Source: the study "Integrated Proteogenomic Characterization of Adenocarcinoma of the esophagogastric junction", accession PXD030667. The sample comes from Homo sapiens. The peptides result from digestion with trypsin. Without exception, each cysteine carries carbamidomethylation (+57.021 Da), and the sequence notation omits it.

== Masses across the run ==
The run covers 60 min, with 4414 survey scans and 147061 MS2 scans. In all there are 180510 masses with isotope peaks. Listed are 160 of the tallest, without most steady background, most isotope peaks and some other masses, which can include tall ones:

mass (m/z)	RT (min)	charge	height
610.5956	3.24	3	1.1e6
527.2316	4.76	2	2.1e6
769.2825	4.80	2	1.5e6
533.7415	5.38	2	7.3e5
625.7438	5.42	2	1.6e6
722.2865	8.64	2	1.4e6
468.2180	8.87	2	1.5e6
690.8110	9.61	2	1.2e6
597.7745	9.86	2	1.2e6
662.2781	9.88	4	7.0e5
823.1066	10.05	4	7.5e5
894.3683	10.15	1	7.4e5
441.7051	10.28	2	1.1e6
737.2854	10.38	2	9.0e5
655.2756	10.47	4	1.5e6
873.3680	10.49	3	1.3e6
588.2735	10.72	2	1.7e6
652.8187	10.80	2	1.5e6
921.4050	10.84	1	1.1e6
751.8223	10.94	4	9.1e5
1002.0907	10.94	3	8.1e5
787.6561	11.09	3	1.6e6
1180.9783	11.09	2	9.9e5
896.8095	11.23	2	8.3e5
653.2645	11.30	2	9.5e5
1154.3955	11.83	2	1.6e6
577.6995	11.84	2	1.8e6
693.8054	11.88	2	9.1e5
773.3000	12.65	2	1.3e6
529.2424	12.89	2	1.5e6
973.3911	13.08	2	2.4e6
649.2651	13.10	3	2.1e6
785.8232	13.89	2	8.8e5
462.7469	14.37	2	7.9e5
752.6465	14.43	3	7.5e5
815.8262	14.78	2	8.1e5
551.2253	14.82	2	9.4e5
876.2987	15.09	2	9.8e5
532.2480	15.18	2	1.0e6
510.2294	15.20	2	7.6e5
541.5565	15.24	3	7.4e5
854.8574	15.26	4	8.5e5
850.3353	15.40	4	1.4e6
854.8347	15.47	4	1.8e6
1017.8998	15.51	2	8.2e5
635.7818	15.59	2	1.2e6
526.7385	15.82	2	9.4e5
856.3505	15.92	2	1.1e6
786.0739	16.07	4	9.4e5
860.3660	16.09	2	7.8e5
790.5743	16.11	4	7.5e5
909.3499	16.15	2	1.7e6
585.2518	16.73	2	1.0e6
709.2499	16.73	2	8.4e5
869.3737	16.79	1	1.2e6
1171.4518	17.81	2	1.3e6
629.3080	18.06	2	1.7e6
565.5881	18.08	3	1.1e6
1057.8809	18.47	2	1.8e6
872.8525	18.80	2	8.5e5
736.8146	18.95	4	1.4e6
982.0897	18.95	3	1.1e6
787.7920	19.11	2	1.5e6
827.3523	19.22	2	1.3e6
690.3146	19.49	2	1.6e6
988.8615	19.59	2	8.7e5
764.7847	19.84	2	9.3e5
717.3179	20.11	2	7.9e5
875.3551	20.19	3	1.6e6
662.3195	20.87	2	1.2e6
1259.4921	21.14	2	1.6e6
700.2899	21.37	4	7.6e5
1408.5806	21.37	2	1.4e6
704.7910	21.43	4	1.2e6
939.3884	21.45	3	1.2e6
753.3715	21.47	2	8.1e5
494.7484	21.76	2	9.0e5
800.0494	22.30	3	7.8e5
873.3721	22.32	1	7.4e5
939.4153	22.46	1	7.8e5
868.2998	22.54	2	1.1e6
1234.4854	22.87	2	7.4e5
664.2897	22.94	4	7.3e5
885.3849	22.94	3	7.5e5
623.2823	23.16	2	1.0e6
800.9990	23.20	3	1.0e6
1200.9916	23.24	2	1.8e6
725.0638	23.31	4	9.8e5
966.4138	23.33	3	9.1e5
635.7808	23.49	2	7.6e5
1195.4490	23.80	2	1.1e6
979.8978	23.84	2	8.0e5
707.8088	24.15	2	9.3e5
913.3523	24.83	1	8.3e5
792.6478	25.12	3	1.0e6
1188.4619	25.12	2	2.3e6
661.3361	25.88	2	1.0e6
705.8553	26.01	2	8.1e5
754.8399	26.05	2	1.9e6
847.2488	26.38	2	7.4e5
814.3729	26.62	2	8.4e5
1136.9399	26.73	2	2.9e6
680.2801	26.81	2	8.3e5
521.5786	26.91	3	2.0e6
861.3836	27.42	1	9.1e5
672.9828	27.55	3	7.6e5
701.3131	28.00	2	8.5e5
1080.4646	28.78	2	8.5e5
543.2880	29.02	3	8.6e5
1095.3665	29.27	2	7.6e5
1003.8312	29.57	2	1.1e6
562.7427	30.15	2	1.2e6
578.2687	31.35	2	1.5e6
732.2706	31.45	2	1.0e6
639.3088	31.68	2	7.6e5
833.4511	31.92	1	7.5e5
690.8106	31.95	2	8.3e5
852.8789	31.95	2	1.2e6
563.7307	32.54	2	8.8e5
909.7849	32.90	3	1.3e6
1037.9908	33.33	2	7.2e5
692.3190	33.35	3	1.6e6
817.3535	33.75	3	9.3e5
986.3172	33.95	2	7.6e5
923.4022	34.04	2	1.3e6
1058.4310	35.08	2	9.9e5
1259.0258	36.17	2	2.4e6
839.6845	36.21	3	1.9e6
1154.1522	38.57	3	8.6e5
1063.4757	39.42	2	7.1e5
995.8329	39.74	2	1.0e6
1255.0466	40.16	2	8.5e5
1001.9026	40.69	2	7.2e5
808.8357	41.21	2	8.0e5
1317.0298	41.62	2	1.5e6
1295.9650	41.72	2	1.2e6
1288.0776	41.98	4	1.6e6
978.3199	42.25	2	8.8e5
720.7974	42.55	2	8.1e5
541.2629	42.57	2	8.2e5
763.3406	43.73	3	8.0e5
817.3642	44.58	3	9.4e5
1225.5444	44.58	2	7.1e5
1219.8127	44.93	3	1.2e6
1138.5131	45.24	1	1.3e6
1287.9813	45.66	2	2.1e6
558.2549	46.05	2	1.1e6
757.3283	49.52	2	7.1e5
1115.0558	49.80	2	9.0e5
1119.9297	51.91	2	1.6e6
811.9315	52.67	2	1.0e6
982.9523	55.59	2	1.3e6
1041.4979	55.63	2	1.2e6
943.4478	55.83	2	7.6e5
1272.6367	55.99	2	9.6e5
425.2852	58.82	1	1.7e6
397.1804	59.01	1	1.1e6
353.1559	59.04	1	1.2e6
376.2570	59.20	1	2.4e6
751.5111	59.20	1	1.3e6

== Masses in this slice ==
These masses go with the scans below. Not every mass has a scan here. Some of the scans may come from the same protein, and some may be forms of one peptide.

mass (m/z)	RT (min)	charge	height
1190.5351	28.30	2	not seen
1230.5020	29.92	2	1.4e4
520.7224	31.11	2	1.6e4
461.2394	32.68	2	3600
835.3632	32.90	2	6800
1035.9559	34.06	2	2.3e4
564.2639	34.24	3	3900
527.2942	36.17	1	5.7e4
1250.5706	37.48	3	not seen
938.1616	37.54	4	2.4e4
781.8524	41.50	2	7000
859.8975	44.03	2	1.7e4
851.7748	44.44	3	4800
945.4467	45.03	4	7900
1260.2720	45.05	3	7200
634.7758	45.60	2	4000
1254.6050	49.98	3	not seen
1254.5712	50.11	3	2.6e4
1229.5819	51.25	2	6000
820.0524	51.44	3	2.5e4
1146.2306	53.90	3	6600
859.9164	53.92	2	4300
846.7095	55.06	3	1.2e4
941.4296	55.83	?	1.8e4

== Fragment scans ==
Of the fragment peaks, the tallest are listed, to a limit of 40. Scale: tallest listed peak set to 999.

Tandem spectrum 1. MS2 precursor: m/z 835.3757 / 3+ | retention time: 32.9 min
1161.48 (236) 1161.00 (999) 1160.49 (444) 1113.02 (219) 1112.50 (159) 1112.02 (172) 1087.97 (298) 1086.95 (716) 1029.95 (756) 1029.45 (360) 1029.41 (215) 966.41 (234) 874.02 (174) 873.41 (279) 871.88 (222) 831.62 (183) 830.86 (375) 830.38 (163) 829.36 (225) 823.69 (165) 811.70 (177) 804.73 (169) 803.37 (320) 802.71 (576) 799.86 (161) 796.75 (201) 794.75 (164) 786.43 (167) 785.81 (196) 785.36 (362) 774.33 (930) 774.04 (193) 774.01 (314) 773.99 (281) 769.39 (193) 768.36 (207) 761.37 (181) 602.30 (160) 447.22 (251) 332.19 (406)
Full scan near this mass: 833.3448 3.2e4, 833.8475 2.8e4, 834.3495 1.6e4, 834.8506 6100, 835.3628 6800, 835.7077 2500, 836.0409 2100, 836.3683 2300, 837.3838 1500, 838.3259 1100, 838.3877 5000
What each peak is:
y19^2	1029.45
y20^2 +D	1086.95
y21^2 +F	1160.49
y21^3	773.99
b3 +AIF	332.19
precursor-H3PO4^3	802.71
precursor-H2O^3	829.36
y19^2 13C	1029.95
y21^2 13C	1161.00
ID: AIFDGASTPTHHLSLHS(ph)DDSSTK (35%) / AIFDGASTPTHHLS(ph)LHSDDSSTK (15%)
From: Cerebral cavernous malformations 2 protein (CCM2, Q9BSQ5), if the peptide is right

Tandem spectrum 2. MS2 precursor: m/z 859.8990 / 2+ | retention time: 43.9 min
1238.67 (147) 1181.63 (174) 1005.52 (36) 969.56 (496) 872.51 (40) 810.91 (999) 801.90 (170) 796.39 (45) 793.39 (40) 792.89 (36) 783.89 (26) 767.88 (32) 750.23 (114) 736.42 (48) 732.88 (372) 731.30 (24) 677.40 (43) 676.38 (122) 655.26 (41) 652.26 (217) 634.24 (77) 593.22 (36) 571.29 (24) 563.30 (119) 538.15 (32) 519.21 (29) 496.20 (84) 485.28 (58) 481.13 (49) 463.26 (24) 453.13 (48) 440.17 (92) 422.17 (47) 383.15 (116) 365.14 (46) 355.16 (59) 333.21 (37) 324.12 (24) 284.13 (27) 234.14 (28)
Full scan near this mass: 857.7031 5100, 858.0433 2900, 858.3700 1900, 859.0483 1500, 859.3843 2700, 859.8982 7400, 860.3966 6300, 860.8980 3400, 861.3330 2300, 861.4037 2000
What each peak is:
y2 +SK	234.14
y3 +V	333.21
y5 +TE	563.30
y6 +L	676.38
y8 +PV	872.51
y9 +P	969.56
y9^2	485.28
y11 +PD	1181.63
y12 +G	1238.67
y14^2 +PE	732.88
b4	481.13
b5 +G	538.15
b7 +PD	750.23
b4-H3PO4	383.15
b5-H3PO4	440.17
b7-H3PO4	652.26
a4	453.13
precursor-H3PO4^2	810.91
internal PEG	284.13
internal PEGPD	496.20
ID: SS(ph)PEGPDPPVLTEVSK (85%) / S(ph)SPEGPDPPVLTEVSK (15%)
From: Histone-lysine N-methyltransferase 2A (KMT2A, Q03164)

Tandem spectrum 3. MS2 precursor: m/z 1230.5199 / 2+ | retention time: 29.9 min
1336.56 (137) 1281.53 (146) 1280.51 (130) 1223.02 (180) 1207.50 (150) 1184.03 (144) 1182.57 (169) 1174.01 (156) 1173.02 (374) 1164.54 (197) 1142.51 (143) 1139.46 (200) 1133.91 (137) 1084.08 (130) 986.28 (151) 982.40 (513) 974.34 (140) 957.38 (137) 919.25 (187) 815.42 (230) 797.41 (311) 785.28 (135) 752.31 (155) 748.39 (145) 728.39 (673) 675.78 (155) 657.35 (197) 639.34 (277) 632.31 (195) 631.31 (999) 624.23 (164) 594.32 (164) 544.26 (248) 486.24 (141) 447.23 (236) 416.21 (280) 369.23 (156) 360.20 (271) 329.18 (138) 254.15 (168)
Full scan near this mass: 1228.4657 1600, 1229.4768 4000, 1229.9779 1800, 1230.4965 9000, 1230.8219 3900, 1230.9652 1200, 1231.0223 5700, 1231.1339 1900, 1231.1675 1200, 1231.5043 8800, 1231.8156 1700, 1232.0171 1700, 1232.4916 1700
What each peak is:
y3 +GQR	360.20
y4 +S	447.23
y6 +PS	631.31
y9 +PSS(ph)	982.40
y13	1280.51
b7	657.35
b8 +A	728.39
b9 +S	815.42
y13-H3PO4	1182.57
y19-H2O^2	957.38
b3-H2O	254.15
b7-H2O	639.34
b9-H2O	797.41
ID: ALSSAVQASPTS(ph)PGGSPSS(ph)PSSGQR (60%) / ALSSAVQAS(ph)PTSPGGSPSS(ph)PSSGQR (15%) / ALSSAVQASPT(ph)SPGGSPSS(ph)PSSGQR (5%)
From: Histone-lysine N-methyltransferase 2A (KMT2A, Q03164), if the peptide is right

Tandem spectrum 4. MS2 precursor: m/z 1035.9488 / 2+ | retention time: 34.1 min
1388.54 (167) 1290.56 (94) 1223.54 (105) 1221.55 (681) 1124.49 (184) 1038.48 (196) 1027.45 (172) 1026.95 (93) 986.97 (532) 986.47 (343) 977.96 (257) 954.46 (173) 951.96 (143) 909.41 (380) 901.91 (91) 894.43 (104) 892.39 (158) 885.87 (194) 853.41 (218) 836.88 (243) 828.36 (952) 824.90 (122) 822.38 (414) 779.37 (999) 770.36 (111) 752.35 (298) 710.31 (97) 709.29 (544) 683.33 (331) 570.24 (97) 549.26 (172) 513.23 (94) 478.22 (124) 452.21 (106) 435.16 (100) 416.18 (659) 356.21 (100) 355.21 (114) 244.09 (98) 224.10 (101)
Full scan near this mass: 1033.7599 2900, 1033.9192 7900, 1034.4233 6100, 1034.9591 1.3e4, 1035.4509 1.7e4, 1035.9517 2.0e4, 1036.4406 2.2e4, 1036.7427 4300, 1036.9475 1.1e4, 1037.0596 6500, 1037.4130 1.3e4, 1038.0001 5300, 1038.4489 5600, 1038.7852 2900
What each peak is:
y4	478.22
y5 +A	549.26
y6 +C	709.29
y7 +L	822.38
y8 +S	909.41
y10 +SQ	1124.49
y11 +P	1221.55
y12 +S(ph)	1388.54
y15^2 +PGI	828.36
y16^2 +D	885.87
b4	416.18
b5 +P	513.23
b6 +G	570.24
b7 +I	683.33
y8-NH3	892.39
y12-H3PO4	1290.56
y15-H3PO4^2	779.37
y16-H3PO4^2	836.88
b8-H3PO4	752.35
internal PGIS(ph)	435.16
ID: TAQDPGIS(ph)PSQSLCAESSR (99%)
From: Cerebral cavernous malformations 2 protein (CCM2, Q9BSQ5)

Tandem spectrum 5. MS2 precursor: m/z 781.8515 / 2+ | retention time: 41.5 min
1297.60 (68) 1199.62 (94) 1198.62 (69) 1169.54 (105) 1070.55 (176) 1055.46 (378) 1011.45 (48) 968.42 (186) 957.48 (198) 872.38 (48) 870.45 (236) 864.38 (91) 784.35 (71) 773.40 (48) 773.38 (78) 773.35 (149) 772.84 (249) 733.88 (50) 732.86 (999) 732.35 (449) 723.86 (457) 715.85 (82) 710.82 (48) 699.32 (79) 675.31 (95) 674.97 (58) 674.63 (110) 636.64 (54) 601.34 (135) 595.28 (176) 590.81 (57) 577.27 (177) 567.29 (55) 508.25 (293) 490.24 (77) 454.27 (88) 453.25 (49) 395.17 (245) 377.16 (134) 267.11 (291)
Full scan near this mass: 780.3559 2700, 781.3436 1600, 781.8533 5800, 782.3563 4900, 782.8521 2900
What each peak is:
y5	699.32
y8 +PGD	968.42
y9 +S	1055.46
b2 +EH	267.11
b3 +Q	395.17
b4 +I	508.25
b5 +S	595.28
b8 +PGD	864.38
b9 +F	1011.45
y4-H3PO4	454.27
y5-H3PO4	601.34
y8-H3PO4	870.45
y9-H3PO4	957.48
y10-H3PO4	1070.55
y11-H3PO4	1198.62
b3-H2O	377.16
b4-H2O	490.24
b5-H2O	577.27
b6-NH3	675.31
a5	567.29
precursor-H3PO4^2	732.86
precursor-H2O^2	772.84
y11-H3PO4 13C	1199.62
ID: EHQISPGDFPS(ph)LR (99%)
From: EH domain-containing protein 1 (EHD1, Q9H4M9)

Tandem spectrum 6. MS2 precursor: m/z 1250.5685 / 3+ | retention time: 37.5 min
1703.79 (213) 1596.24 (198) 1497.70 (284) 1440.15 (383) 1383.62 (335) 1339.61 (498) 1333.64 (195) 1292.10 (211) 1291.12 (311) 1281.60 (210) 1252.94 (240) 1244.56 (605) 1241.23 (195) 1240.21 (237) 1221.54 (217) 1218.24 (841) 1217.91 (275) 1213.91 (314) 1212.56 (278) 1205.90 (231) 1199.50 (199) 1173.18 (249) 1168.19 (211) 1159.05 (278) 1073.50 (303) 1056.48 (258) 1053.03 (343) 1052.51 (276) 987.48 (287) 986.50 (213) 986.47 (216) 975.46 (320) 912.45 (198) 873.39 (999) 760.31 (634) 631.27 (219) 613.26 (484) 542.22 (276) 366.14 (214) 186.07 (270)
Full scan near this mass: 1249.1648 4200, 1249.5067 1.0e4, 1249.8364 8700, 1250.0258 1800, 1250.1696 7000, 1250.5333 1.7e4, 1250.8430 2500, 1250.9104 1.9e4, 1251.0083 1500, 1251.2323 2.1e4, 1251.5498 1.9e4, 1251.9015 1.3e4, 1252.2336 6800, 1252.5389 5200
What each peak is:
y18^2	1052.51
b6	631.27
b7 +E	760.31
b8 +I	873.39
b9 +I	986.47
b10 +S	1073.50
y12-H2O	1383.62
y24-H3PO4^2	1333.64
b5-H2O	542.22
b6-H2O	613.26
b10-NH3	1056.48
b25-H3PO4^2	1292.10
precursor-H3PO4^3	1217.91
precursor-H2O^3	1244.56
precursor-H3PO4^3 13C	1218.24
ID: ESQNTAEIISPPS(ph)PDRPPHSQTSGSCYYHVISK (25%) / ESQNTAEIISPPSPDRPPHSQTSGSCYYHVIS(ph)K (15%) / ESQNTAEIISPPSPDRPPHSQTSGS(ph)CYYHVISK (5%)
From: Histone-lysine N-methyltransferase 2A (KMT2A, Q03164), if the peptide is right

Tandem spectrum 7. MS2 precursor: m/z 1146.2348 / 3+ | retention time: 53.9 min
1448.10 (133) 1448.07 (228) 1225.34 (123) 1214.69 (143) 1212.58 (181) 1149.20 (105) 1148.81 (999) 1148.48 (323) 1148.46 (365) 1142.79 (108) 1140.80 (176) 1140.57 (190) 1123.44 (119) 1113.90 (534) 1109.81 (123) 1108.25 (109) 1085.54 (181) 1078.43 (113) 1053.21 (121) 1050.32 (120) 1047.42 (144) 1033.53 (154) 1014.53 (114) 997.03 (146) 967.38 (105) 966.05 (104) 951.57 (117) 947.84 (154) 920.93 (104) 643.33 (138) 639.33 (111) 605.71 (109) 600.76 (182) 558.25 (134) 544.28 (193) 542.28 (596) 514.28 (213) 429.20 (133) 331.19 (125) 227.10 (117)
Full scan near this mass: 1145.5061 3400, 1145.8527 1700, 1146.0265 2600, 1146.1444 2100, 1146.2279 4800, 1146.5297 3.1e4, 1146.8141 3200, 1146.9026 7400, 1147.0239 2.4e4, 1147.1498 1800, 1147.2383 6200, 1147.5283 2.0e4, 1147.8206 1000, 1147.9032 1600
What each peak is:
y12	1214.69
b5	558.25
precursor-NH3^3	1140.57
ID: SPGCRPLPSAGS(ph)PTPTTHEIVTVGDPLLSSGLR (20%) / S(ph)PGCRPLPSAGSPTPTTHEIVTVGDPLLSSGLR (20%) / SPGCRPLPS(ph)AGSPTPTTHEIVTVGDPLLSSGLR (10%) / SPGCRPLPSAGSPT(ph)PTTHEIVTVGDPLLSSGLR (5%)
From: Histone-lysine N-methyltransferase 2A (KMT2A, Q03164), if the peptide is right

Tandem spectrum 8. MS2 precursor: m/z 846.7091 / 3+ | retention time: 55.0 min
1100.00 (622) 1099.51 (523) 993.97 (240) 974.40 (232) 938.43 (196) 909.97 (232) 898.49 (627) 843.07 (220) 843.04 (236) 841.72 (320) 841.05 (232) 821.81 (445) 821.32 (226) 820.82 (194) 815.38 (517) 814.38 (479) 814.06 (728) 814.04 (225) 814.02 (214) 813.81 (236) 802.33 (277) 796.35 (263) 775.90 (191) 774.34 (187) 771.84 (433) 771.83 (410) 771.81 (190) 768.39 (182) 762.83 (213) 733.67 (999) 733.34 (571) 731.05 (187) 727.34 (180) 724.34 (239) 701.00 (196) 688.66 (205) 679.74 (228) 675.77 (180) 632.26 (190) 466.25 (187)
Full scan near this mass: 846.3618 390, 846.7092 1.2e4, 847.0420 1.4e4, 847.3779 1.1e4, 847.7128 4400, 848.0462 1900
What each peak is:
y8	898.49
y16^2	909.97
y19^2 +PDS(ph)	1099.51
b15^2	820.82
b15-H3PO4^2	771.83
precursor-H3PO4^3	814.06
precursor-NH3^3	841.05
b15^2 13C	821.32
ID: GPGEPDS(ph)PTPLHPPT(ph)PPILSTDR (30%) / GPGEPDS(ph)PT(ph)PLHPPTPPILSTDR (25%)
From: Histone-lysine N-methyltransferase 2A (KMT2A, Q03164), if the peptide is right

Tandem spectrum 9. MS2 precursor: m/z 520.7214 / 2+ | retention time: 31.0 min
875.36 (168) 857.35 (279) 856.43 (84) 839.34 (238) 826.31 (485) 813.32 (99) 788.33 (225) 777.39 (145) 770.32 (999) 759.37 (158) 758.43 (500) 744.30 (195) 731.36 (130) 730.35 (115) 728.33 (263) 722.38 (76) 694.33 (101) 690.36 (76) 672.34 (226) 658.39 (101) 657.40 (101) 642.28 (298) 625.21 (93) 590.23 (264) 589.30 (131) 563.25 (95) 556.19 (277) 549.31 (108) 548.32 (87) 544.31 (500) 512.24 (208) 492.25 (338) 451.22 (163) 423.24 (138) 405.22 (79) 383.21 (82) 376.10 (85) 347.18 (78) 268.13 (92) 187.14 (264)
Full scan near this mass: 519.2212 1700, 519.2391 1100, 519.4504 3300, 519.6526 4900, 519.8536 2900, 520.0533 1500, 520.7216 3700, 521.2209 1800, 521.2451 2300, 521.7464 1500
What each peak is:
y4	451.22
y7 +AHS(ph)	826.31
b4	423.24
b5 +S(ph)	590.23
b7 +PT	788.33
b8 +S	875.36
y7-H3PO4	728.33
b4-H2O	405.22
b5-H3PO4	492.25
b6-H3PO4	589.30
b7-H3PO4	690.36
b7-H2O	770.32
b8-H3PO4	777.39
b8-H2O	857.35
a2	187.14
internal AHS(ph)	376.10
ID: TIAHS(ph)PTSF (99%)
From: Histone-lysine N-methyltransferase 2A (KMT2A, Q03164)

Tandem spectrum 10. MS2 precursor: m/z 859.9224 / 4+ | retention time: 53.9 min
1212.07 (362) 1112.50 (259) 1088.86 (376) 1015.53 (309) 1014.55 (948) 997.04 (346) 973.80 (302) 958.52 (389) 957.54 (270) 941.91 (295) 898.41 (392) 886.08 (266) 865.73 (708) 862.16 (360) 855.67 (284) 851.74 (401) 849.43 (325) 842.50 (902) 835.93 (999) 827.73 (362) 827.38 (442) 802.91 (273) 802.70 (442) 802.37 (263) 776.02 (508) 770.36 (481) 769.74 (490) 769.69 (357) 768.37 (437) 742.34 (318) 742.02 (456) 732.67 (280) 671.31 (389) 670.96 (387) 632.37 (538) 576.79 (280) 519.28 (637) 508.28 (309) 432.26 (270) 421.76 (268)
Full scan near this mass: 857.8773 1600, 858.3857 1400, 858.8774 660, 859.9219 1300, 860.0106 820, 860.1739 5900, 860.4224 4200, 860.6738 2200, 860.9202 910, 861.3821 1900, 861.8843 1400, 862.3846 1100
What each peak is:
y4	432.26
y5 +S	519.28
y6 +L	632.37
y8 +PL	842.50
y8^2	421.76
y9 +D	957.54
y10 +G	1014.55
b7	768.37
b19^3	670.96
b23^2	1212.07
b24^3 +G	827.38
b25^3 +D	865.73
precursor-NH3^4	855.67
ID: SPGCRPLPSAGS(ph)PTPTTHEIVTVGDPLLSSGLR (60%) / SPGCRPLPS(ph)AGSPTPTTHEIVTVGDPLLSSGLR (15%) / SPGCRPLPSAGSPT(ph)PTTHEIVTVGDPLLSSGLR (10%)
From: Histone-lysine N-methyltransferase 2A (KMT2A, Q03164)

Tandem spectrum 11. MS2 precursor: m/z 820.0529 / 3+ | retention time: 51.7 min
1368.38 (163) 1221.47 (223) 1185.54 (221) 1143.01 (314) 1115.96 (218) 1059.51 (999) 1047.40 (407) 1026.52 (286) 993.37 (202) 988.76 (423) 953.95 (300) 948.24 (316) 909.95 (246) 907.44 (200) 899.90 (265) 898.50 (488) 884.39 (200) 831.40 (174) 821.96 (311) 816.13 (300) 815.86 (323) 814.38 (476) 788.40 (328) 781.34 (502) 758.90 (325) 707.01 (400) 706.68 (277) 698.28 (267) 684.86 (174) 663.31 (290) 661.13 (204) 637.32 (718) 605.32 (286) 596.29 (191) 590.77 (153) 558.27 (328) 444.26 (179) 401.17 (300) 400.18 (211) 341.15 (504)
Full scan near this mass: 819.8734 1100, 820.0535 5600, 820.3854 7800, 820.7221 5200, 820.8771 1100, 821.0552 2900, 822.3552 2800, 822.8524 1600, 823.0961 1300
What each peak is:
y8	898.50
y11^2 +PPT(ph)	637.32
y16^2	909.95
y19^2 +PDS	1059.51
b4	341.15
b12	1185.54
precursor-NH3^3	814.38
internal DSPT	401.17
ID: GPGEPDSPTPLHPPT(ph)PPILSTDR (55%)
From: Histone-lysine N-methyltransferase 2A (KMT2A, Q03164), if the peptide is right

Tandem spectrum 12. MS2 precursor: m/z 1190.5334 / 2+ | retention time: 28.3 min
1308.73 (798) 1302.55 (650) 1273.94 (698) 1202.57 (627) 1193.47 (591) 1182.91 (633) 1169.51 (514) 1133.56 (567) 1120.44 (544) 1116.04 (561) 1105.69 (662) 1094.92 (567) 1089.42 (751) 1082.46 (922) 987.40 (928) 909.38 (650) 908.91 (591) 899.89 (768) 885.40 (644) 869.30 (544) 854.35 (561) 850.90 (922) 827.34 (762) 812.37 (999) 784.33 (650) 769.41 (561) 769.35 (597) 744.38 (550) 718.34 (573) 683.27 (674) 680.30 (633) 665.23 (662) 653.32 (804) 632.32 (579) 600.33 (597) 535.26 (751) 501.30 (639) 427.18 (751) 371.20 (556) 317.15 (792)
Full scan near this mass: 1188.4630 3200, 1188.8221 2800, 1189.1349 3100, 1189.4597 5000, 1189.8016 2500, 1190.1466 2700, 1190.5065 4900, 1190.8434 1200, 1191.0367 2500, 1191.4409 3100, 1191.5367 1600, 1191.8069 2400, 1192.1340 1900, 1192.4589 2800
What each peak is:
y7	718.34
y9-NH3	885.40
ID: ALSSAVQAS(ph)PTSPGGSPSSPSSGQR (10%) / ALSSAVQASPTSPGGS(ph)PSSPSSGQR (10%) / ALSSAVQASPTS(ph)PGGSPSSPSSGQR (10%) / PFQCNECGTVFRNYSCLAR selected as M+1 (5%)
From: Histone-lysine N-methyltransferase 2A (KMT2A, Q03164), if the peptide is right

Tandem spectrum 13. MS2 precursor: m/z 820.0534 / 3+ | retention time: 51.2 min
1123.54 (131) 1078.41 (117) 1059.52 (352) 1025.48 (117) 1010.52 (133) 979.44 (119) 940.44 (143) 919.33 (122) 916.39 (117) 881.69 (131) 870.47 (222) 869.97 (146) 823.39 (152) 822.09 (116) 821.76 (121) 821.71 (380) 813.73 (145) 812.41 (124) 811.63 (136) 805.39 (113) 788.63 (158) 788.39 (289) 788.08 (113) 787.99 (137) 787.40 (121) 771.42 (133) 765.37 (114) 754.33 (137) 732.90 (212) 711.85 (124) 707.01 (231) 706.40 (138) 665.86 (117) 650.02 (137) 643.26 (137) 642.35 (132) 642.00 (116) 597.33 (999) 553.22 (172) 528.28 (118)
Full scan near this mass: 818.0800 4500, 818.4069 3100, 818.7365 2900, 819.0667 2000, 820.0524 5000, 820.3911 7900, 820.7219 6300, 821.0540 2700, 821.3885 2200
What each peak is:
y11^2	597.33
y12^2 +H	665.86
y16^2	869.97
y19^2 +PDS(ph)	1059.52
b6	553.22
y19-H3PO4^2	1010.52
b20-H2O^2	1025.48
precursor-H3PO4^3	787.40
ID: GPGEPDS(ph)PTPLHPPTPPILSTDR (55%)
From: Histone-lysine N-methyltransferase 2A (KMT2A, Q03164), if the peptide is right

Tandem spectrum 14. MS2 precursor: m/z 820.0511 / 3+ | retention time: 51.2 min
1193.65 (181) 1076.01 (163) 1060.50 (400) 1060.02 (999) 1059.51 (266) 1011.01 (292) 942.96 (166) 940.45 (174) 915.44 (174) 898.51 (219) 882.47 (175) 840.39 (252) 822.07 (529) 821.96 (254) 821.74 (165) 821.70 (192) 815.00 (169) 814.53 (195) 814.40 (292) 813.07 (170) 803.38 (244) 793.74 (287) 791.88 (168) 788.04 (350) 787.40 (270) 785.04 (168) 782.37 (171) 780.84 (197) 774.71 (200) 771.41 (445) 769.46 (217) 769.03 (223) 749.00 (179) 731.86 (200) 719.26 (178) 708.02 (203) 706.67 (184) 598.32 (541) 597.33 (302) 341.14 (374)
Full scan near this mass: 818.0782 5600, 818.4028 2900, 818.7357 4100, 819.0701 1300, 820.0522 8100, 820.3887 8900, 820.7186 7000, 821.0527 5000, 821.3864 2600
What each peak is:
y8	898.51
y11 +PPT	1193.65
y11^2	597.33
y19^2	1059.51
b4	341.14
b15^2	780.84
b15-H3PO4^2	731.86
b21-H2O^2	1076.01
precursor-H3PO4^3	787.40
ID: GPGEPDS(ph)PTPLHPPTPPILSTDR (35%) / GPGEPDSPT(ph)PLHPPTPPILSTDR (25%)
From: Histone-lysine N-methyltransferase 2A (KMT2A, Q03164), if the peptide is right

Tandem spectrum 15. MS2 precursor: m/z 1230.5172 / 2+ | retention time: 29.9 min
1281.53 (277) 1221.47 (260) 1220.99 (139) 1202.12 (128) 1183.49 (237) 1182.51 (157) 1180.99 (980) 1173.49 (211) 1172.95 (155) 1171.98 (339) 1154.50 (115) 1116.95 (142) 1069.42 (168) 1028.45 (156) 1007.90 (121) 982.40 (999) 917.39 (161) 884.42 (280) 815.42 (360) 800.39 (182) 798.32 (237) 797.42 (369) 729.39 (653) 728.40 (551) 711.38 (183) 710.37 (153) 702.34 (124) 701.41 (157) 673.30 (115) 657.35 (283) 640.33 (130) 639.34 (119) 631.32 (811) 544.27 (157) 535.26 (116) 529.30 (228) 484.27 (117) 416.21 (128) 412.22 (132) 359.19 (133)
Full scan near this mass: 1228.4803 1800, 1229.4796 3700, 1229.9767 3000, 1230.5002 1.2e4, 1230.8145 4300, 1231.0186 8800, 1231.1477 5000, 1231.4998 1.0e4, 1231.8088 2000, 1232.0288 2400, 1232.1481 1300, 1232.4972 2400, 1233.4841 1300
What each peak is:
y6	631.32
y7 +S(ph)	798.32
y9 +PS	982.40
y10 +S	1069.42
y12 +GG	1183.49
b4	359.19
b6 +AV	529.30
b7 +Q	657.35
b8 +A	728.40
b9 +S	815.42
y9-H3PO4	884.42
y19-H3PO4^2	917.39
b5-H2O	412.22
b7-H2O	639.34
b7-NH3	640.33
b8-H2O	710.37
b8-NH3	711.38
b9-H2O	797.42
ID: ALSSAVQASPTS(ph)PGGSPSS(ph)PSSGQR (45%) / ALSSAVQASPT(ph)SPGGSPSS(ph)PSSGQR (20%) / ALSSAVQAS(ph)PTSPGGSPSS(ph)PSSGQR (10%)
From: Histone-lysine N-methyltransferase 2A (KMT2A, Q03164), if the peptide is right

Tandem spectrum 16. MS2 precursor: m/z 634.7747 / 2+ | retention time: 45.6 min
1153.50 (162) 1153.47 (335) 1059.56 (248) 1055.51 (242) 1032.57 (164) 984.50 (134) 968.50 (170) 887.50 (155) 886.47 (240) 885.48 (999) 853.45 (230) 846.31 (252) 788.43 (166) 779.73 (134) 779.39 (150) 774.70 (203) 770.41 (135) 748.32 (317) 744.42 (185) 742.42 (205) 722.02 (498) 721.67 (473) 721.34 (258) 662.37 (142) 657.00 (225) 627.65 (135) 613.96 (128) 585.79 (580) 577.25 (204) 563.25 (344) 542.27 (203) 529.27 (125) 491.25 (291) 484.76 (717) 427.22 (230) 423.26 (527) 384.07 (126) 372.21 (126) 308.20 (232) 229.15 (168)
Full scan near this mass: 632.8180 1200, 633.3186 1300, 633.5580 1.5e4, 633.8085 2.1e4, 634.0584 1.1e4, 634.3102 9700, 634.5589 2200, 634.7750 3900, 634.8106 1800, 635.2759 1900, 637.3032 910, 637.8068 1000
What each peak is:
y2 +LP	229.15
y4 +PP	423.26
y7 +EVH	788.43
y8 +P	885.48
b3 +SDT(ph)	384.07
b7	846.31
b10 +PPL	1153.50
b10^2	577.25
y7-H2O	770.41
y9-H3PO4	968.50
y9-H3PO4^2	484.76
y10-H3PO4^2	542.27
b7-H3PO4	748.32
b10-H3PO4	1055.51
precursor-H3PO4^2	585.79
ID: SDT(ph)PEVHPPLP (95%)
From: Histone-lysine N-methyltransferase 2A (KMT2A, Q03164)

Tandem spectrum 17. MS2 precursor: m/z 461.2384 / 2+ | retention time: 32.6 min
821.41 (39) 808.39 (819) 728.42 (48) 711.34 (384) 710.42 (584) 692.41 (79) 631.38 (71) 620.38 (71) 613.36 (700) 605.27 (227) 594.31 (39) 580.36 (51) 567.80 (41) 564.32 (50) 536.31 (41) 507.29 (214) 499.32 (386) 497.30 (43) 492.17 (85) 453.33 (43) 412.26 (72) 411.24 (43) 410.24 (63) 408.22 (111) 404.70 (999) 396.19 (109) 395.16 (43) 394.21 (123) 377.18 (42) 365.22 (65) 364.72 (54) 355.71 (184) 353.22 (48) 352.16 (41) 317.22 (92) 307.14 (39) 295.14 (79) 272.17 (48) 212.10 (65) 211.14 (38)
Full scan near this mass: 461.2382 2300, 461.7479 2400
What each peak is:
y3 +LGK	317.22
y6 +NT(ph)V	711.34
y7 +P	808.39
y7^2	404.70
b2 +LP	211.14
b5 +NT(ph)V	605.27
y5-H3PO4	499.32
y6-H3PO4	613.36
y7-H3PO4	710.42
y7-H3PO4^2	355.71
y7-NH3^2	396.19
b4-H3PO4	408.22
b5-H3PO4	507.29
b6-H3PO4	620.38
precursor-H3PO4^2	412.26
internal PN	212.10
ID: LPNT(ph)VLGK (99%)
From: EH domain-containing protein 1 (EHD1, Q9H4M9)

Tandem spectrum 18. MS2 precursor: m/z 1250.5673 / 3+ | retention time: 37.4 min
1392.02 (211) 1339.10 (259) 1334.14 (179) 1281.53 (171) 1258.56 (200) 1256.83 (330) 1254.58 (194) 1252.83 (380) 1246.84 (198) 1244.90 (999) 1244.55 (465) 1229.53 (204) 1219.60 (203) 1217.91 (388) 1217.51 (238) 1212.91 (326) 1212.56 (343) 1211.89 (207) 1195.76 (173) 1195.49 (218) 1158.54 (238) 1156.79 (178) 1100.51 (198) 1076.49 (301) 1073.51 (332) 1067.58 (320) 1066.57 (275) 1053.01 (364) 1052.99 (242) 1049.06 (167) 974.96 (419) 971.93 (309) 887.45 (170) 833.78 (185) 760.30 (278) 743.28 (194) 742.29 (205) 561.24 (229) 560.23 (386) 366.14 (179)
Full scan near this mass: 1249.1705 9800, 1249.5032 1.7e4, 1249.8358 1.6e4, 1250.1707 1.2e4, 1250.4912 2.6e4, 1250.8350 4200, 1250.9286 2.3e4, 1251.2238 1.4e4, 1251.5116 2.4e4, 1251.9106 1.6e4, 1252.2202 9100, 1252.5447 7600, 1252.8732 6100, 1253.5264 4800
What each peak is:
y20^2	1158.54
y23^2 +PPS(ph)	1339.10
b5	560.23
b7 +AE	760.30
b10 +IIS	1073.51
b7-H2O	742.29
b7-NH3	743.28
precursor-H3PO4^3	1217.91
precursor-H2O^3	1244.55
precursor-NH3^3	1244.90
ID: ESQNTAEIISPPS(ph)PDRPPHSQTSGSCYYHVISK (50%)
From: Histone-lysine N-methyltransferase 2A (KMT2A, Q03164), if the peptide is right

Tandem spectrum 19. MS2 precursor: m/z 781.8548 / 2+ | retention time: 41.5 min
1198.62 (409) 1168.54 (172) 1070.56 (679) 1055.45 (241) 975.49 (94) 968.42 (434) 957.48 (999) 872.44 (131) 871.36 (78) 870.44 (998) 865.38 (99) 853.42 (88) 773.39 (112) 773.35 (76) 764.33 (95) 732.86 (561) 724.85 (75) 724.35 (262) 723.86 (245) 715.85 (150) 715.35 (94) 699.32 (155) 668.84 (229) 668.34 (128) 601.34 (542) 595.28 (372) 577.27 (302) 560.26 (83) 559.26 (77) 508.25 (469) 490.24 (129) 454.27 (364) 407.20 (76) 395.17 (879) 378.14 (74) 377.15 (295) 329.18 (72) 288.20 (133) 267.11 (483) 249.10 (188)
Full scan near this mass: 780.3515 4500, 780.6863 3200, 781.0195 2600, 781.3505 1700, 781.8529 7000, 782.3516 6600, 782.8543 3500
Same precursor as scan 5 and at about the same time. Recurring here: that scan's b2, b3, b4, b5, y5, y8 and y9.
What each peak is:
y2 +LR	288.20
y5 +FPS(ph)	699.32
y7 +GD	871.36
y8 +P	968.42
y9 +S	1055.45
y10 +I	1168.54
b2 +EH	267.11
b3 +Q	395.17
b4 +I	508.25
b5 +S	595.28
y4-H3PO4	454.27
y5-H3PO4	601.34
y7-H3PO4	773.39
y8-H3PO4	870.44
y9-H3PO4	957.48
y10-H3PO4	1070.56
y11-H3PO4	1198.62
y12-H3PO4^2	668.34
b2-H2O	249.10
b3-H2O	377.15
b3-NH3	378.14
b4-H2O	490.24
b5-H2O	577.27
precursor-H3PO4^2	732.86
internal QIS	329.18
ID: EHQISPGDFPS(ph)LR (99%)
From: EH domain-containing protein 1 (EHD1, Q9H4M9)

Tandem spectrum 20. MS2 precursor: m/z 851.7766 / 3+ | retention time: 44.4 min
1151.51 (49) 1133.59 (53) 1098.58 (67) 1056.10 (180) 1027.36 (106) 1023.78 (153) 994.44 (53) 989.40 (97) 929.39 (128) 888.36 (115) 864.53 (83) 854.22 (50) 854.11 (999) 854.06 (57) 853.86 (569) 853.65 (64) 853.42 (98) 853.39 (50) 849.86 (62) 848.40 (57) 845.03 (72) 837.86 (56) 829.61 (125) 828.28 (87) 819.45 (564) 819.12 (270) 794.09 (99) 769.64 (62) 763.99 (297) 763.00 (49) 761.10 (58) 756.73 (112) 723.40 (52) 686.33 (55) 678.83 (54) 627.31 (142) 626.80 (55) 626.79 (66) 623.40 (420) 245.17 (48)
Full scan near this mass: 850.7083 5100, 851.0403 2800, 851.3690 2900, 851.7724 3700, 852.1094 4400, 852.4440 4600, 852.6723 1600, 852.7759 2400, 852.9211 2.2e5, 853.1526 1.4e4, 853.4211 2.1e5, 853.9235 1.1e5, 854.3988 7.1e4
What each peak is:
y11^2	623.40
y14^2 +PLA	763.99
b10	1027.36
b10-H3PO4	929.39
precursor-H3PO4^3	819.12
precursor-H3PO4^3 13C	819.45
ID: S(ph)SIAGSEDAEPLAPPIKPIKPVTR (30%) / SSIAGS(ph)EDAEPLAPPIKPIKPVTR (20%) / SS(ph)IAGSEDAEPLAPPIKPIKPVTR (10%)
From: Histone-lysine N-methyltransferase 2A (KMT2A, Q03164), if the peptide is right

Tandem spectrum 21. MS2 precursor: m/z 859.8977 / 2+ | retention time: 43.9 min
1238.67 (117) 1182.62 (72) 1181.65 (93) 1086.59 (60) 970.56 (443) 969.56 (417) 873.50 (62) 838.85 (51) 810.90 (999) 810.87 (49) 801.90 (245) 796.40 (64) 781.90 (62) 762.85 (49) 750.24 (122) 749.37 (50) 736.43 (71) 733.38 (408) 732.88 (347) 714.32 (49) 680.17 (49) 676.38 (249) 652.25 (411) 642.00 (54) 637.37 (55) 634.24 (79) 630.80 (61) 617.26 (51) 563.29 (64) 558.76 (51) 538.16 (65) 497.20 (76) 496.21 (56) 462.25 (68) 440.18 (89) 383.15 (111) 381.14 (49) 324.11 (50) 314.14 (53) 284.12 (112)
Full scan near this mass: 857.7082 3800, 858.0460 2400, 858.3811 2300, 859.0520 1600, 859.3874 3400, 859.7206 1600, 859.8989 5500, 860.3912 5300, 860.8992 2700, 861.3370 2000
The same precursor as scan 2 and at about the same time. The peaks in common include scan 2's b5, b7, y6, y9, y11, y12 and y14^2.
What each peak is:
y4	462.25
y6 +LT	676.38
y9 +PPV	969.56
y11 +PD	1181.65
y12 +G	1238.67
y14^2 +PE	732.88
b5	538.16
b7 +PD	750.24
b4-H3PO4	383.15
b5-H3PO4	440.18
b7-H3PO4	652.25
precursor-H3PO4^2	810.90
internal PEG	284.12
internal PEGPD	496.21
y14^2 13C	733.38
y9 13C	970.56
ID: SS(ph)PEGPDPPVLTEVSK (65%) / S(ph)SPEGPDPPVLTEVSK (25%)
From: Histone-lysine N-methyltransferase 2A (KMT2A, Q03164)

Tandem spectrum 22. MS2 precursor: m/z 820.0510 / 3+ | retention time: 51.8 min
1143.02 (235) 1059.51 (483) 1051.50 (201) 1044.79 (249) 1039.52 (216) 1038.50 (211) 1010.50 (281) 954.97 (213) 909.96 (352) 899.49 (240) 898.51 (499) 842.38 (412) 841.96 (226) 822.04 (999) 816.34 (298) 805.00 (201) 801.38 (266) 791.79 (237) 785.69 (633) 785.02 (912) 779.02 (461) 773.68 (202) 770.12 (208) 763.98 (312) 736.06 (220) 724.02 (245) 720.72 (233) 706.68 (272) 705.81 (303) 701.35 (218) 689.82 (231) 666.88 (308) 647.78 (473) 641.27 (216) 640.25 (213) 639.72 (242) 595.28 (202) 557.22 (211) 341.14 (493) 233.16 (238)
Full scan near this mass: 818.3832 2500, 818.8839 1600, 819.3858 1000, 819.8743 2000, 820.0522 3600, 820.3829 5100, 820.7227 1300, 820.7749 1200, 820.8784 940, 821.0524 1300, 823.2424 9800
What each peak is:
y8	898.51
y16^2	909.96
y19^2 +PDS	1059.51
b4	341.14
b7 +PDS	640.25
ID: GPGEPDSPTPLHPPT(ph)PPILSTDR (45%) / GPGEPDSPT(ph)PLHPPTPPILSTDR (10%)
From: Histone-lysine N-methyltransferase 2A (KMT2A, Q03164), if the peptide is right

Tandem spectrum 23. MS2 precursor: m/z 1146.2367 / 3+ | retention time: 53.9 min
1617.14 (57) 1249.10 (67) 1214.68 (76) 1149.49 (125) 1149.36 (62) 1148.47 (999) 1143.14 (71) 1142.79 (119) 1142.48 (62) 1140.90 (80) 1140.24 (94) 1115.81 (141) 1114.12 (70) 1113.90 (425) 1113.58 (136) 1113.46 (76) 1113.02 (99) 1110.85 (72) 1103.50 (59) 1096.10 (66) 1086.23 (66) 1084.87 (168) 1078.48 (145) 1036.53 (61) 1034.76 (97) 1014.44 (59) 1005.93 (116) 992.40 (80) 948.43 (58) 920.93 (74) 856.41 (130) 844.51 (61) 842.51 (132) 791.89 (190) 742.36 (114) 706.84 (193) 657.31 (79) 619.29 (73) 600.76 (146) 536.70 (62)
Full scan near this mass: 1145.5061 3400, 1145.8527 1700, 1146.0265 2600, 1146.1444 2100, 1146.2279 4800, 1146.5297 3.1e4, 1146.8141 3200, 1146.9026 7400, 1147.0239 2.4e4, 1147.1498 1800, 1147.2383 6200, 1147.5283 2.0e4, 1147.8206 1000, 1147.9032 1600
What each peak is:
y8	842.51
y12	1214.68
b19^2	1005.93
b9-H2O	1014.44
b11-H2O	1142.48
b21-NH3^2	1103.50
b25-H3PO4^2	1249.10
precursor-H3PO4^3	1113.58
precursor-H2O^3	1140.24
ID: S(ph)PGCRPLPSAGSPTPTTHEIVTVGDPLLSSGLR (40%) / SPGCRPLPSAGS(ph)PTPTTHEIVTVGDPLLSSGLR (5%) / SPGCRPLPSAGSPTPTT(ph)HEIVTVGDPLLSSGLR (5%)
From: Histone-lysine N-methyltransferase 2A (KMT2A, Q03164), if the peptide is right

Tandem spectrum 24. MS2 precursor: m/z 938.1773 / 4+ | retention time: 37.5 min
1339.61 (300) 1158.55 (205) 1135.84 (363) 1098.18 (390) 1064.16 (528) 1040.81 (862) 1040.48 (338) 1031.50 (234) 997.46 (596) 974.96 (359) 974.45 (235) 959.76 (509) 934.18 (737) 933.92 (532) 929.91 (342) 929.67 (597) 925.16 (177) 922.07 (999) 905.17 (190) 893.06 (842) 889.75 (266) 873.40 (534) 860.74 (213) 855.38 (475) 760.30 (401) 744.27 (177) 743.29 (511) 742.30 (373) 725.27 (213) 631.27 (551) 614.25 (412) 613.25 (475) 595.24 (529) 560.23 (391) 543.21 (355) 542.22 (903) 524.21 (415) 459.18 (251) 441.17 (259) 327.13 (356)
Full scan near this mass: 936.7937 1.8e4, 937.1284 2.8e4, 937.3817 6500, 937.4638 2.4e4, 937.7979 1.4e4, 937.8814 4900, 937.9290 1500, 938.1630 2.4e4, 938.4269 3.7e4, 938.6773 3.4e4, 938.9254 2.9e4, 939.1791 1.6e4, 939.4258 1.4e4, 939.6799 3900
What each peak is:
y17^2	974.45
y20^2 +PDR	1158.55
y24^3	922.07
y25^3 +I	959.76
y26^3 +I	997.46
y27^3 +E	1040.48
y28^3 +A	1064.16
y30^3 +NT	1135.84
b4	459.18
b5 +T	560.23
b6 +A	631.27
b7 +E	760.30
b8 +I	873.40
b3-H2O	327.13
b4-H2O	441.17
b5-H2O	542.22
b5-NH3	543.21
b6-H2O	613.25
b6-NH3	614.25
b7-H2O	742.30
b7-NH3	743.29
b8-H2O	855.38
precursor-NH3^4	933.92
precursor-NH3^4 13C	934.18
y17^2 13C	974.96
y27^3 13C	1040.81
ID: ESQNTAEIIS(ph)PPSPDRPPHSQTSGSCYYHVISK (50%) / ESQNTAEIISPPS(ph)PDRPPHSQTSGSCYYHVISK (40%)
From: Histone-lysine N-methyltransferase 2A (KMT2A, Q03164)

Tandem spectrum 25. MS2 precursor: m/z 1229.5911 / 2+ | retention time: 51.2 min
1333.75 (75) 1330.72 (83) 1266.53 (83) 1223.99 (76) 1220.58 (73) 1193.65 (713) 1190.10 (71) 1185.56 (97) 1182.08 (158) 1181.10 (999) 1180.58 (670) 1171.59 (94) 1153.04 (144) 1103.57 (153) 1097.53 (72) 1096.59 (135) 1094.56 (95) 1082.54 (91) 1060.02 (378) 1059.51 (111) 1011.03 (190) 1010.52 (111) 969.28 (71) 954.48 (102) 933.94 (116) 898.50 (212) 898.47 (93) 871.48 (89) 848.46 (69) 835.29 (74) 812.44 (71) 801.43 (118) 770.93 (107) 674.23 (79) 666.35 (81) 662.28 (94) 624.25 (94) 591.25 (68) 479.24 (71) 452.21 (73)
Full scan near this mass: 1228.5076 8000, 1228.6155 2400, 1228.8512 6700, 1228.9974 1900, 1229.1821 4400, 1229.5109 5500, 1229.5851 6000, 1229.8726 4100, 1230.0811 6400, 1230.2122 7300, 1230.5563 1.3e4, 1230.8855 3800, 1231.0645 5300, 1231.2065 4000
What each peak is:
y7	801.43
y8 +P	898.50
y10 +PT	1096.59
y11 +P	1193.65
y12 +H	1330.72
y14^2 +PL	770.93
y19^2	1059.51
y15-H3PO4^2	812.44
y19-H3PO4^2	1010.52
y21-H3PO4^2	1103.57
b12-H2O^2	624.25
precursor-H3PO4^2	1180.58
precursor-H2O^2	1220.58
y19-H3PO4^2 13C	1011.03
ID: GPGEPDSPT(ph)PLHPPTPPILSTDR (75%) / GPGEPDS(ph)PTPLHPPTPPILSTDR (15%)
From: Histone-lysine N-methyltransferase 2A (KMT2A, Q03164)

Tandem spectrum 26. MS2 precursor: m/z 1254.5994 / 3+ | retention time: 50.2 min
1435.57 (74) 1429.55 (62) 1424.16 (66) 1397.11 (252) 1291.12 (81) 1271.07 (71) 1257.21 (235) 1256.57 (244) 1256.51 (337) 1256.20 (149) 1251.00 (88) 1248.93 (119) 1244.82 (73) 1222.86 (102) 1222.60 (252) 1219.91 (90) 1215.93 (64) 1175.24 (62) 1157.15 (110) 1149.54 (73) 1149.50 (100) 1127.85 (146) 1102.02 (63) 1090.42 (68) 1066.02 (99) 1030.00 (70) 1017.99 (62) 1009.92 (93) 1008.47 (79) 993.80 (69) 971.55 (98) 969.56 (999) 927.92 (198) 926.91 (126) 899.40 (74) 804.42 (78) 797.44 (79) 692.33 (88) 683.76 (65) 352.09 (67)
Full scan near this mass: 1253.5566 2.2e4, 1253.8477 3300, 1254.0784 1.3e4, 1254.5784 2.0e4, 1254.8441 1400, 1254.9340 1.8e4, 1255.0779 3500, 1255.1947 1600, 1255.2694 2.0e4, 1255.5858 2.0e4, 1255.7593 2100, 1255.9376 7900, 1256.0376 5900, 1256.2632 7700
What each peak is:
y9	969.56
y19^2	1030.00
b8	804.42
b20^2	1066.02
b21^2 +S(ph)	1149.50
b26^2	1397.11
precursor-NH3^3	1248.93
internal SS(ph)P	352.09
ID: (pyro)-QAAKPPDLNPETEESIPSRSS(ph)PEGPDPPVLTEVSK (40%) / (pyro)-QAAKPPDLNPETEESIPSRS(ph)SPEGPDPPVLTEVSK (5%) / (pyro)-QAAKPPDLNPETEESIPS(ph)RSSPEGPDPPVLTEVSK (5%)
From: Histone-lysine N-methyltransferase 2A (KMT2A, Q03164), if the peptide is right

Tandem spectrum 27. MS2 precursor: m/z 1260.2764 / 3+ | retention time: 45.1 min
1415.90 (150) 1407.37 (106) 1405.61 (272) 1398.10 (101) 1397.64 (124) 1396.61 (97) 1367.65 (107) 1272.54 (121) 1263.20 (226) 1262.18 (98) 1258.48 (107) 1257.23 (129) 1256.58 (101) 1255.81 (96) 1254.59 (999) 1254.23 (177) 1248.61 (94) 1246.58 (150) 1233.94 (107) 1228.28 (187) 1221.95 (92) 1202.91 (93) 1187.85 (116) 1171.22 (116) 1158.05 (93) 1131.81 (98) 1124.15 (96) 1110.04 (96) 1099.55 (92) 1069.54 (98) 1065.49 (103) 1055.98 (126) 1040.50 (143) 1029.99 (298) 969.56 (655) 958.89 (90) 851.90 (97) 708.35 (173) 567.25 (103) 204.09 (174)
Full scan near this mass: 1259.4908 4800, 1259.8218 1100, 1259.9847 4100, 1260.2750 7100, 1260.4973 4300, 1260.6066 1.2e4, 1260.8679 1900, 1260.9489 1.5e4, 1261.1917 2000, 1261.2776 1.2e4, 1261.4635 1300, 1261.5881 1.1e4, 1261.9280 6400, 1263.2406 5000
What each peak is:
y9	969.56
y19^2	1029.99
b7	708.35
b21^2	1158.05
b26^2	1405.61
b16-H2O^2	851.90
b26-H2O^2	1396.61
precursor-NH3^3	1254.59
ID: QAAKPPDLNPETEESIPSRSS(ph)PEGPDPPVLTEVSK (35%) / QAAKPPDLNPETEESIPSRS(ph)SPEGPDPPVLTEVSK (10%) / QAAKPPDLNPETEESIPS(ph)RSSPEGPDPPVLTEVSK (10%)
From: Histone-lysine N-methyltransferase 2A (KMT2A, Q03164), if the peptide is right

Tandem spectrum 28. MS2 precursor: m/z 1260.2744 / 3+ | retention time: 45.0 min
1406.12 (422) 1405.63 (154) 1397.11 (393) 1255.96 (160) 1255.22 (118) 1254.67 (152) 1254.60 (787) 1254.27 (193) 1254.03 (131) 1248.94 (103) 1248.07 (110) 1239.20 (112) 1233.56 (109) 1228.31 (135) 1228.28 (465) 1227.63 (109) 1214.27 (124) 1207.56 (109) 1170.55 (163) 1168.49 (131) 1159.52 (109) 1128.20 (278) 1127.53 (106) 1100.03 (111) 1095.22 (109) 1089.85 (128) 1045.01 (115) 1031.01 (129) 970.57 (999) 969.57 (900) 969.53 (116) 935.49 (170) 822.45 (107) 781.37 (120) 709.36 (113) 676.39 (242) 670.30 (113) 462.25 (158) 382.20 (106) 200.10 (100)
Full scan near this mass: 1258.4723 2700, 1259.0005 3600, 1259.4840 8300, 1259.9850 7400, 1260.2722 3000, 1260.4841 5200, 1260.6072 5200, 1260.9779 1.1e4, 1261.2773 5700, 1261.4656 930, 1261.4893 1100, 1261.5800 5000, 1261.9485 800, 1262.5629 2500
What each peak is:
y4	462.25
y6 +LT	676.39
y9 +PPV	969.57
b2 +QA	200.10
b9	935.49
b19^2	1031.01
b26^2	1405.63
b26-NH3^2	1397.11
precursor-H2O^3	1254.27
precursor-NH3^3	1254.60
y9 13C	970.57
b26^2 13C	1406.12
ID: QAAKPPDLNPETEESIPSRSS(ph)PEGPDPPVLTEVSK (35%) / QAAKPPDLNPETEESIPSRS(ph)SPEGPDPPVLTEVSK (15%) / QAAKPPDLNPETEESIPS(ph)RSSPEGPDPPVLTEVSK (5%) / QAAKPPDLNPETEES(ph)IPSRSSPEGPDPPVLTEVSK (5%)
From: Histone-lysine N-methyltransferase 2A (KMT2A, Q03164), if the peptide is right

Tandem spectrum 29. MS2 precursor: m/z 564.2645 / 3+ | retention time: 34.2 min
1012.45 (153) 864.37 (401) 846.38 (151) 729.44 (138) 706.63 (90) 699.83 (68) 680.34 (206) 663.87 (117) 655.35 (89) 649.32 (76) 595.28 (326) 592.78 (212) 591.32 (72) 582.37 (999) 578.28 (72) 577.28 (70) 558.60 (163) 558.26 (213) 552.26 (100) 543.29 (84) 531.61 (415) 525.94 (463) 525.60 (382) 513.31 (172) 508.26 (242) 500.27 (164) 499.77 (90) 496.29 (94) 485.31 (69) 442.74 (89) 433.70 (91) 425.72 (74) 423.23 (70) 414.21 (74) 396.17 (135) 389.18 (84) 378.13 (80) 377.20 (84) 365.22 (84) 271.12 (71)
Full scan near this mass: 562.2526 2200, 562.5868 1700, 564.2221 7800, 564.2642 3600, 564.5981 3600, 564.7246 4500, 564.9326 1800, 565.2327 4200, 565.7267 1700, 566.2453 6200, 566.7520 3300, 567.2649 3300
Relative to scan 5, this peptide measures about 128.08 Da heavier. Recurring here: scan 5's b4, b5 and b8.
What each peak is:
y5	680.34
y6^2 +F	414.21
b4	508.26
b5 +S	595.28
b8 +PGD	864.37
y4-H3PO4	485.31
y5-H3PO4	582.37
y6-H3PO4	729.44
y6-H3PO4^2	365.22
y9-H3PO4^2	499.77
y10-H3PO4^2	543.29
y12-H3PO4^2	663.87
b3-NH3	378.13
b5-H2O	577.28
b8-H2O	846.38
precursor-H3PO4^3	531.61
precursor-H2O^3	558.26
precursor-NH3^3	558.60
ID: EHQISPGDFPS(ph)LRK (90%)
From: EH domain-containing protein 1 (EHD1, Q9H4M9)

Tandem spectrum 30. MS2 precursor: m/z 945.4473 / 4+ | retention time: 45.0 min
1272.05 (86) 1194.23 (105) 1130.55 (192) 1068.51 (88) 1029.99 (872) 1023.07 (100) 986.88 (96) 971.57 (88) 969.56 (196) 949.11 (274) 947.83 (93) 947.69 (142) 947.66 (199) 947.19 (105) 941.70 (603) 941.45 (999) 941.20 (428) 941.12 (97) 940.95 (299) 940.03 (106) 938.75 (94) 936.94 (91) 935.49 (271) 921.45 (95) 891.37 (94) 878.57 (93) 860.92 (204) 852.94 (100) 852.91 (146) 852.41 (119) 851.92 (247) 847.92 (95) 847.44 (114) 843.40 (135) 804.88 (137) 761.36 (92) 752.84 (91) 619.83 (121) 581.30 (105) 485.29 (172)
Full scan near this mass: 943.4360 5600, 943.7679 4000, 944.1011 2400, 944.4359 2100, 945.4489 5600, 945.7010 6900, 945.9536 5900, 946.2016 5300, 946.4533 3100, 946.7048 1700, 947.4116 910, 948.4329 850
What each peak is:
y9	969.56
y9^2	485.29
y12^2 +GPD	619.83
y19^2	1029.99
b9	935.49
b11^2 +PE	581.30
b16^2	860.92
b16-H2O^2	851.92
b16-NH3^2	852.41
precursor-H2O^4	940.95
precursor-NH3^4	941.20
b16-NH3^2 13C	852.91
precursor-NH3^4 13C	941.45
precursor-NH3^4 13C2	941.70
ID: QAAKPPDLNPETEESIPSRSS(ph)PEGPDPPVLTEVSK (45%) / QAAKPPDLNPETEESIPSRS(ph)SPEGPDPPVLTEVSK (10%) / QAAKPPDLNPETEESIPS(ph)RSSPEGPDPPVLTEVSK (5%)
From: Histone-lysine N-methyltransferase 2A (KMT2A, Q03164), if the peptide is right

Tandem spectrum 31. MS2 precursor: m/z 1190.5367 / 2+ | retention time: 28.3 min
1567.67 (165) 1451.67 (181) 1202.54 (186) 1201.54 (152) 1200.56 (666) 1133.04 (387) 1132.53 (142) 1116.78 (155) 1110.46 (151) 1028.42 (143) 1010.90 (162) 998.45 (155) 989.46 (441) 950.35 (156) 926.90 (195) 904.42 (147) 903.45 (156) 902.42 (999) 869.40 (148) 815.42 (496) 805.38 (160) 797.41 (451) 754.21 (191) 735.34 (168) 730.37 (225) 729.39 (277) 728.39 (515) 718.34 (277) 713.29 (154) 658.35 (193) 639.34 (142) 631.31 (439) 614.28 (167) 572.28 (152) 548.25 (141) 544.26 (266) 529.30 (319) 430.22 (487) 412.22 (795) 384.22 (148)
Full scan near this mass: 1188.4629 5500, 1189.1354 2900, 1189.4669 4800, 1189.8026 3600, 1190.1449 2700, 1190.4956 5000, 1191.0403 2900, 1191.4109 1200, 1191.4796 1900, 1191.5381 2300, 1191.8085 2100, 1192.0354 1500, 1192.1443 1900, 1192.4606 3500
What each peak is:
y6	631.31
y7 +S	718.34
y8 +S	805.38
y9 +P	902.42
y10 +S	989.46
y13 +PGG	1200.56
b5	430.22
b6 +V	529.30
b8 +QA	728.39
b9 +S	815.42
y6-NH3	614.28
b5-H2O	412.22
b7-H2O	639.34
b9-H2O	797.41
ID: ALSSAVQASPTS(ph)PGGSPSSPSSGQR (75%) / ALSSAVQASPT(ph)SPGGSPSSPSSGQR (10%) / ALSSAVQAS(ph)PTSPGGSPSSPSSGQR (5%)
From: Histone-lysine N-methyltransferase 2A (KMT2A, Q03164)

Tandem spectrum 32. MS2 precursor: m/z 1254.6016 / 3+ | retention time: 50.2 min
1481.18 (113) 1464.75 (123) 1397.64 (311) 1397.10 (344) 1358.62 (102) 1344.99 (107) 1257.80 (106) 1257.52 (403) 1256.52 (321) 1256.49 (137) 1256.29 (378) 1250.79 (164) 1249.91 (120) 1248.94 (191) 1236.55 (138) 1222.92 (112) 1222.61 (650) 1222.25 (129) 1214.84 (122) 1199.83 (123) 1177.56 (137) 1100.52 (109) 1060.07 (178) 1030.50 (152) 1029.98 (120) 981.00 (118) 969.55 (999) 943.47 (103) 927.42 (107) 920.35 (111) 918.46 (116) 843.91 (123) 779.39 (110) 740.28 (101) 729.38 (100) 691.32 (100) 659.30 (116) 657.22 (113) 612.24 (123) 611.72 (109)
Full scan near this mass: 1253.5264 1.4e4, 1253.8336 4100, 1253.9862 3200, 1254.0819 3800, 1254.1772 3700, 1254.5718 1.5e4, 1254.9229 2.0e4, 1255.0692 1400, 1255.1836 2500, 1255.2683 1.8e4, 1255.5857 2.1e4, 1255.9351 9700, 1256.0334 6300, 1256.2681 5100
What each peak is:
y9	969.55
y14	1464.75
y19^2	1029.98
b9	918.46
b26^2	1397.10
y19-H3PO4^2	981.00
b21-H3PO4^2	1100.52
ID: (pyro)-QAAKPPDLNPETEESIPSRSS(ph)PEGPDPPVLTEVSK (40%) / (pyro)-QAAKPPDLNPETEESIPSRS(ph)SPEGPDPPVLTEVSK (10%) / (pyro)-QAAKPPDLNPETEESIPS(ph)RSSPEGPDPPVLTEVSK (10%)
From: Histone-lysine N-methyltransferase 2A (KMT2A, Q03164), if the peptide is right

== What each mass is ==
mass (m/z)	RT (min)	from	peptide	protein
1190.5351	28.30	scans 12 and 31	ALSSAVQASPTS(ph)PGGSPSSPSSGQR (site uncertain)	KMT2A
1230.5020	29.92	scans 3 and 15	ALSSAVQASPTS(ph)PGGSPSS(ph)PSSGQR (uncertain)	KMT2A, if the peptide is right
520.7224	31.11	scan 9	TIAHS(ph)PTSF	KMT2A
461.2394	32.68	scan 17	LPNT(ph)VLGK	EHD1
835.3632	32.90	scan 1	AIFDGASTPTHHLSLHS(ph)DDSSTK (only a guess)	CCM2, if the peptide is right
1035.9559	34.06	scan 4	TAQDPGIS(ph)PSQSLCAESSR	CCM2
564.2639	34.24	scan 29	EHQISPGDFPS(ph)LRK	EHD1
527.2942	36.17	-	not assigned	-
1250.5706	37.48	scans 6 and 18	ESQNTAEIISPPS(ph)PDRPPHSQTSGSCYYHVISK (uncertain)	KMT2A, if the peptide is right
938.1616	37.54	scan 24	ESQNTAEIIS(ph)PPSPDRPPHSQTSGSCYYHVISK (site uncertain)	KMT2A
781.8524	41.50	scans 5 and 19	EHQISPGDFPS(ph)LR	EHD1
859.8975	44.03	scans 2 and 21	SS(ph)PEGPDPPVLTEVSK (site uncertain)	KMT2A
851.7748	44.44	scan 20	S(ph)SIAGSEDAEPLAPPIKPIKPVTR (only a guess)	KMT2A, if the peptide is right
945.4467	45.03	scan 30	QAAKPPDLNPETEESIPSRSS(ph)PEGPDPPVLTEVSK (only a guess)	KMT2A, if the peptide is right
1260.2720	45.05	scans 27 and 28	QAAKPPDLNPETEESIPSRSS(ph)PEGPDPPVLTEVSK (only a guess)	KMT2A, if the peptide is right
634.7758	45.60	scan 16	SDT(ph)PEVHPPLP	KMT2A
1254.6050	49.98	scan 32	(pyro)-QAAKPPDLNPETEESIPSRSS(ph)PEGPDPPVLTEVSK (only a guess)	KMT2A, if the peptide is right
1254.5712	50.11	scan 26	(pyro)-QAAKPPDLNPETEESIPSRSS(ph)PEGPDPPVLTEVSK (only a guess)	KMT2A, if the peptide is right
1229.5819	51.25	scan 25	GPGEPDSPT(ph)PLHPPTPPILSTDR (site uncertain)	KMT2A
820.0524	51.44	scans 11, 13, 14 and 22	GPGEPDSPTPLHPPT(ph)PPILSTDR (uncertain)	KMT2A, if the peptide is right
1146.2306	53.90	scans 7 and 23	S(ph)PGCRPLPSAGSPTPTTHEIVTVGDPLLSSGLR (only a guess)	KMT2A, if the peptide is right
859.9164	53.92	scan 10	SPGCRPLPSAGS(ph)PTPTTHEIVTVGDPLLSSGLR (site uncertain)	KMT2A
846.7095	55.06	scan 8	GPGEPDS(ph)PTPLHPPT(ph)PPILSTDR (only a guess)	KMT2A, if the peptide is right
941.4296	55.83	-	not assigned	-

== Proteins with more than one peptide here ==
- Scans 2, 9, 10, 16, 21, 24, 25 and 31: 7 peptides of Histone-lysine N-methyltransferase 2A (KMT2A, Q03164). These scans cover residues 504-514, 1684-1699, 1831-1853, 2094-2102, 2109-2141, 2156-2188 and 3500-3524 of its 3969 residues. Scans 3, 6, 7, 8, 11, 12, 13, 14, 15, 18, 20, 22, 23, 26, 27, 28, 30 and 32 may belong here too.
- Scans 5, 17, 19 and 29: 3 peptides of EH domain-containing protein 1 (EHD1, Q9H4M9). These scans cover residues 345-358 and 476-483 of its 534 residues.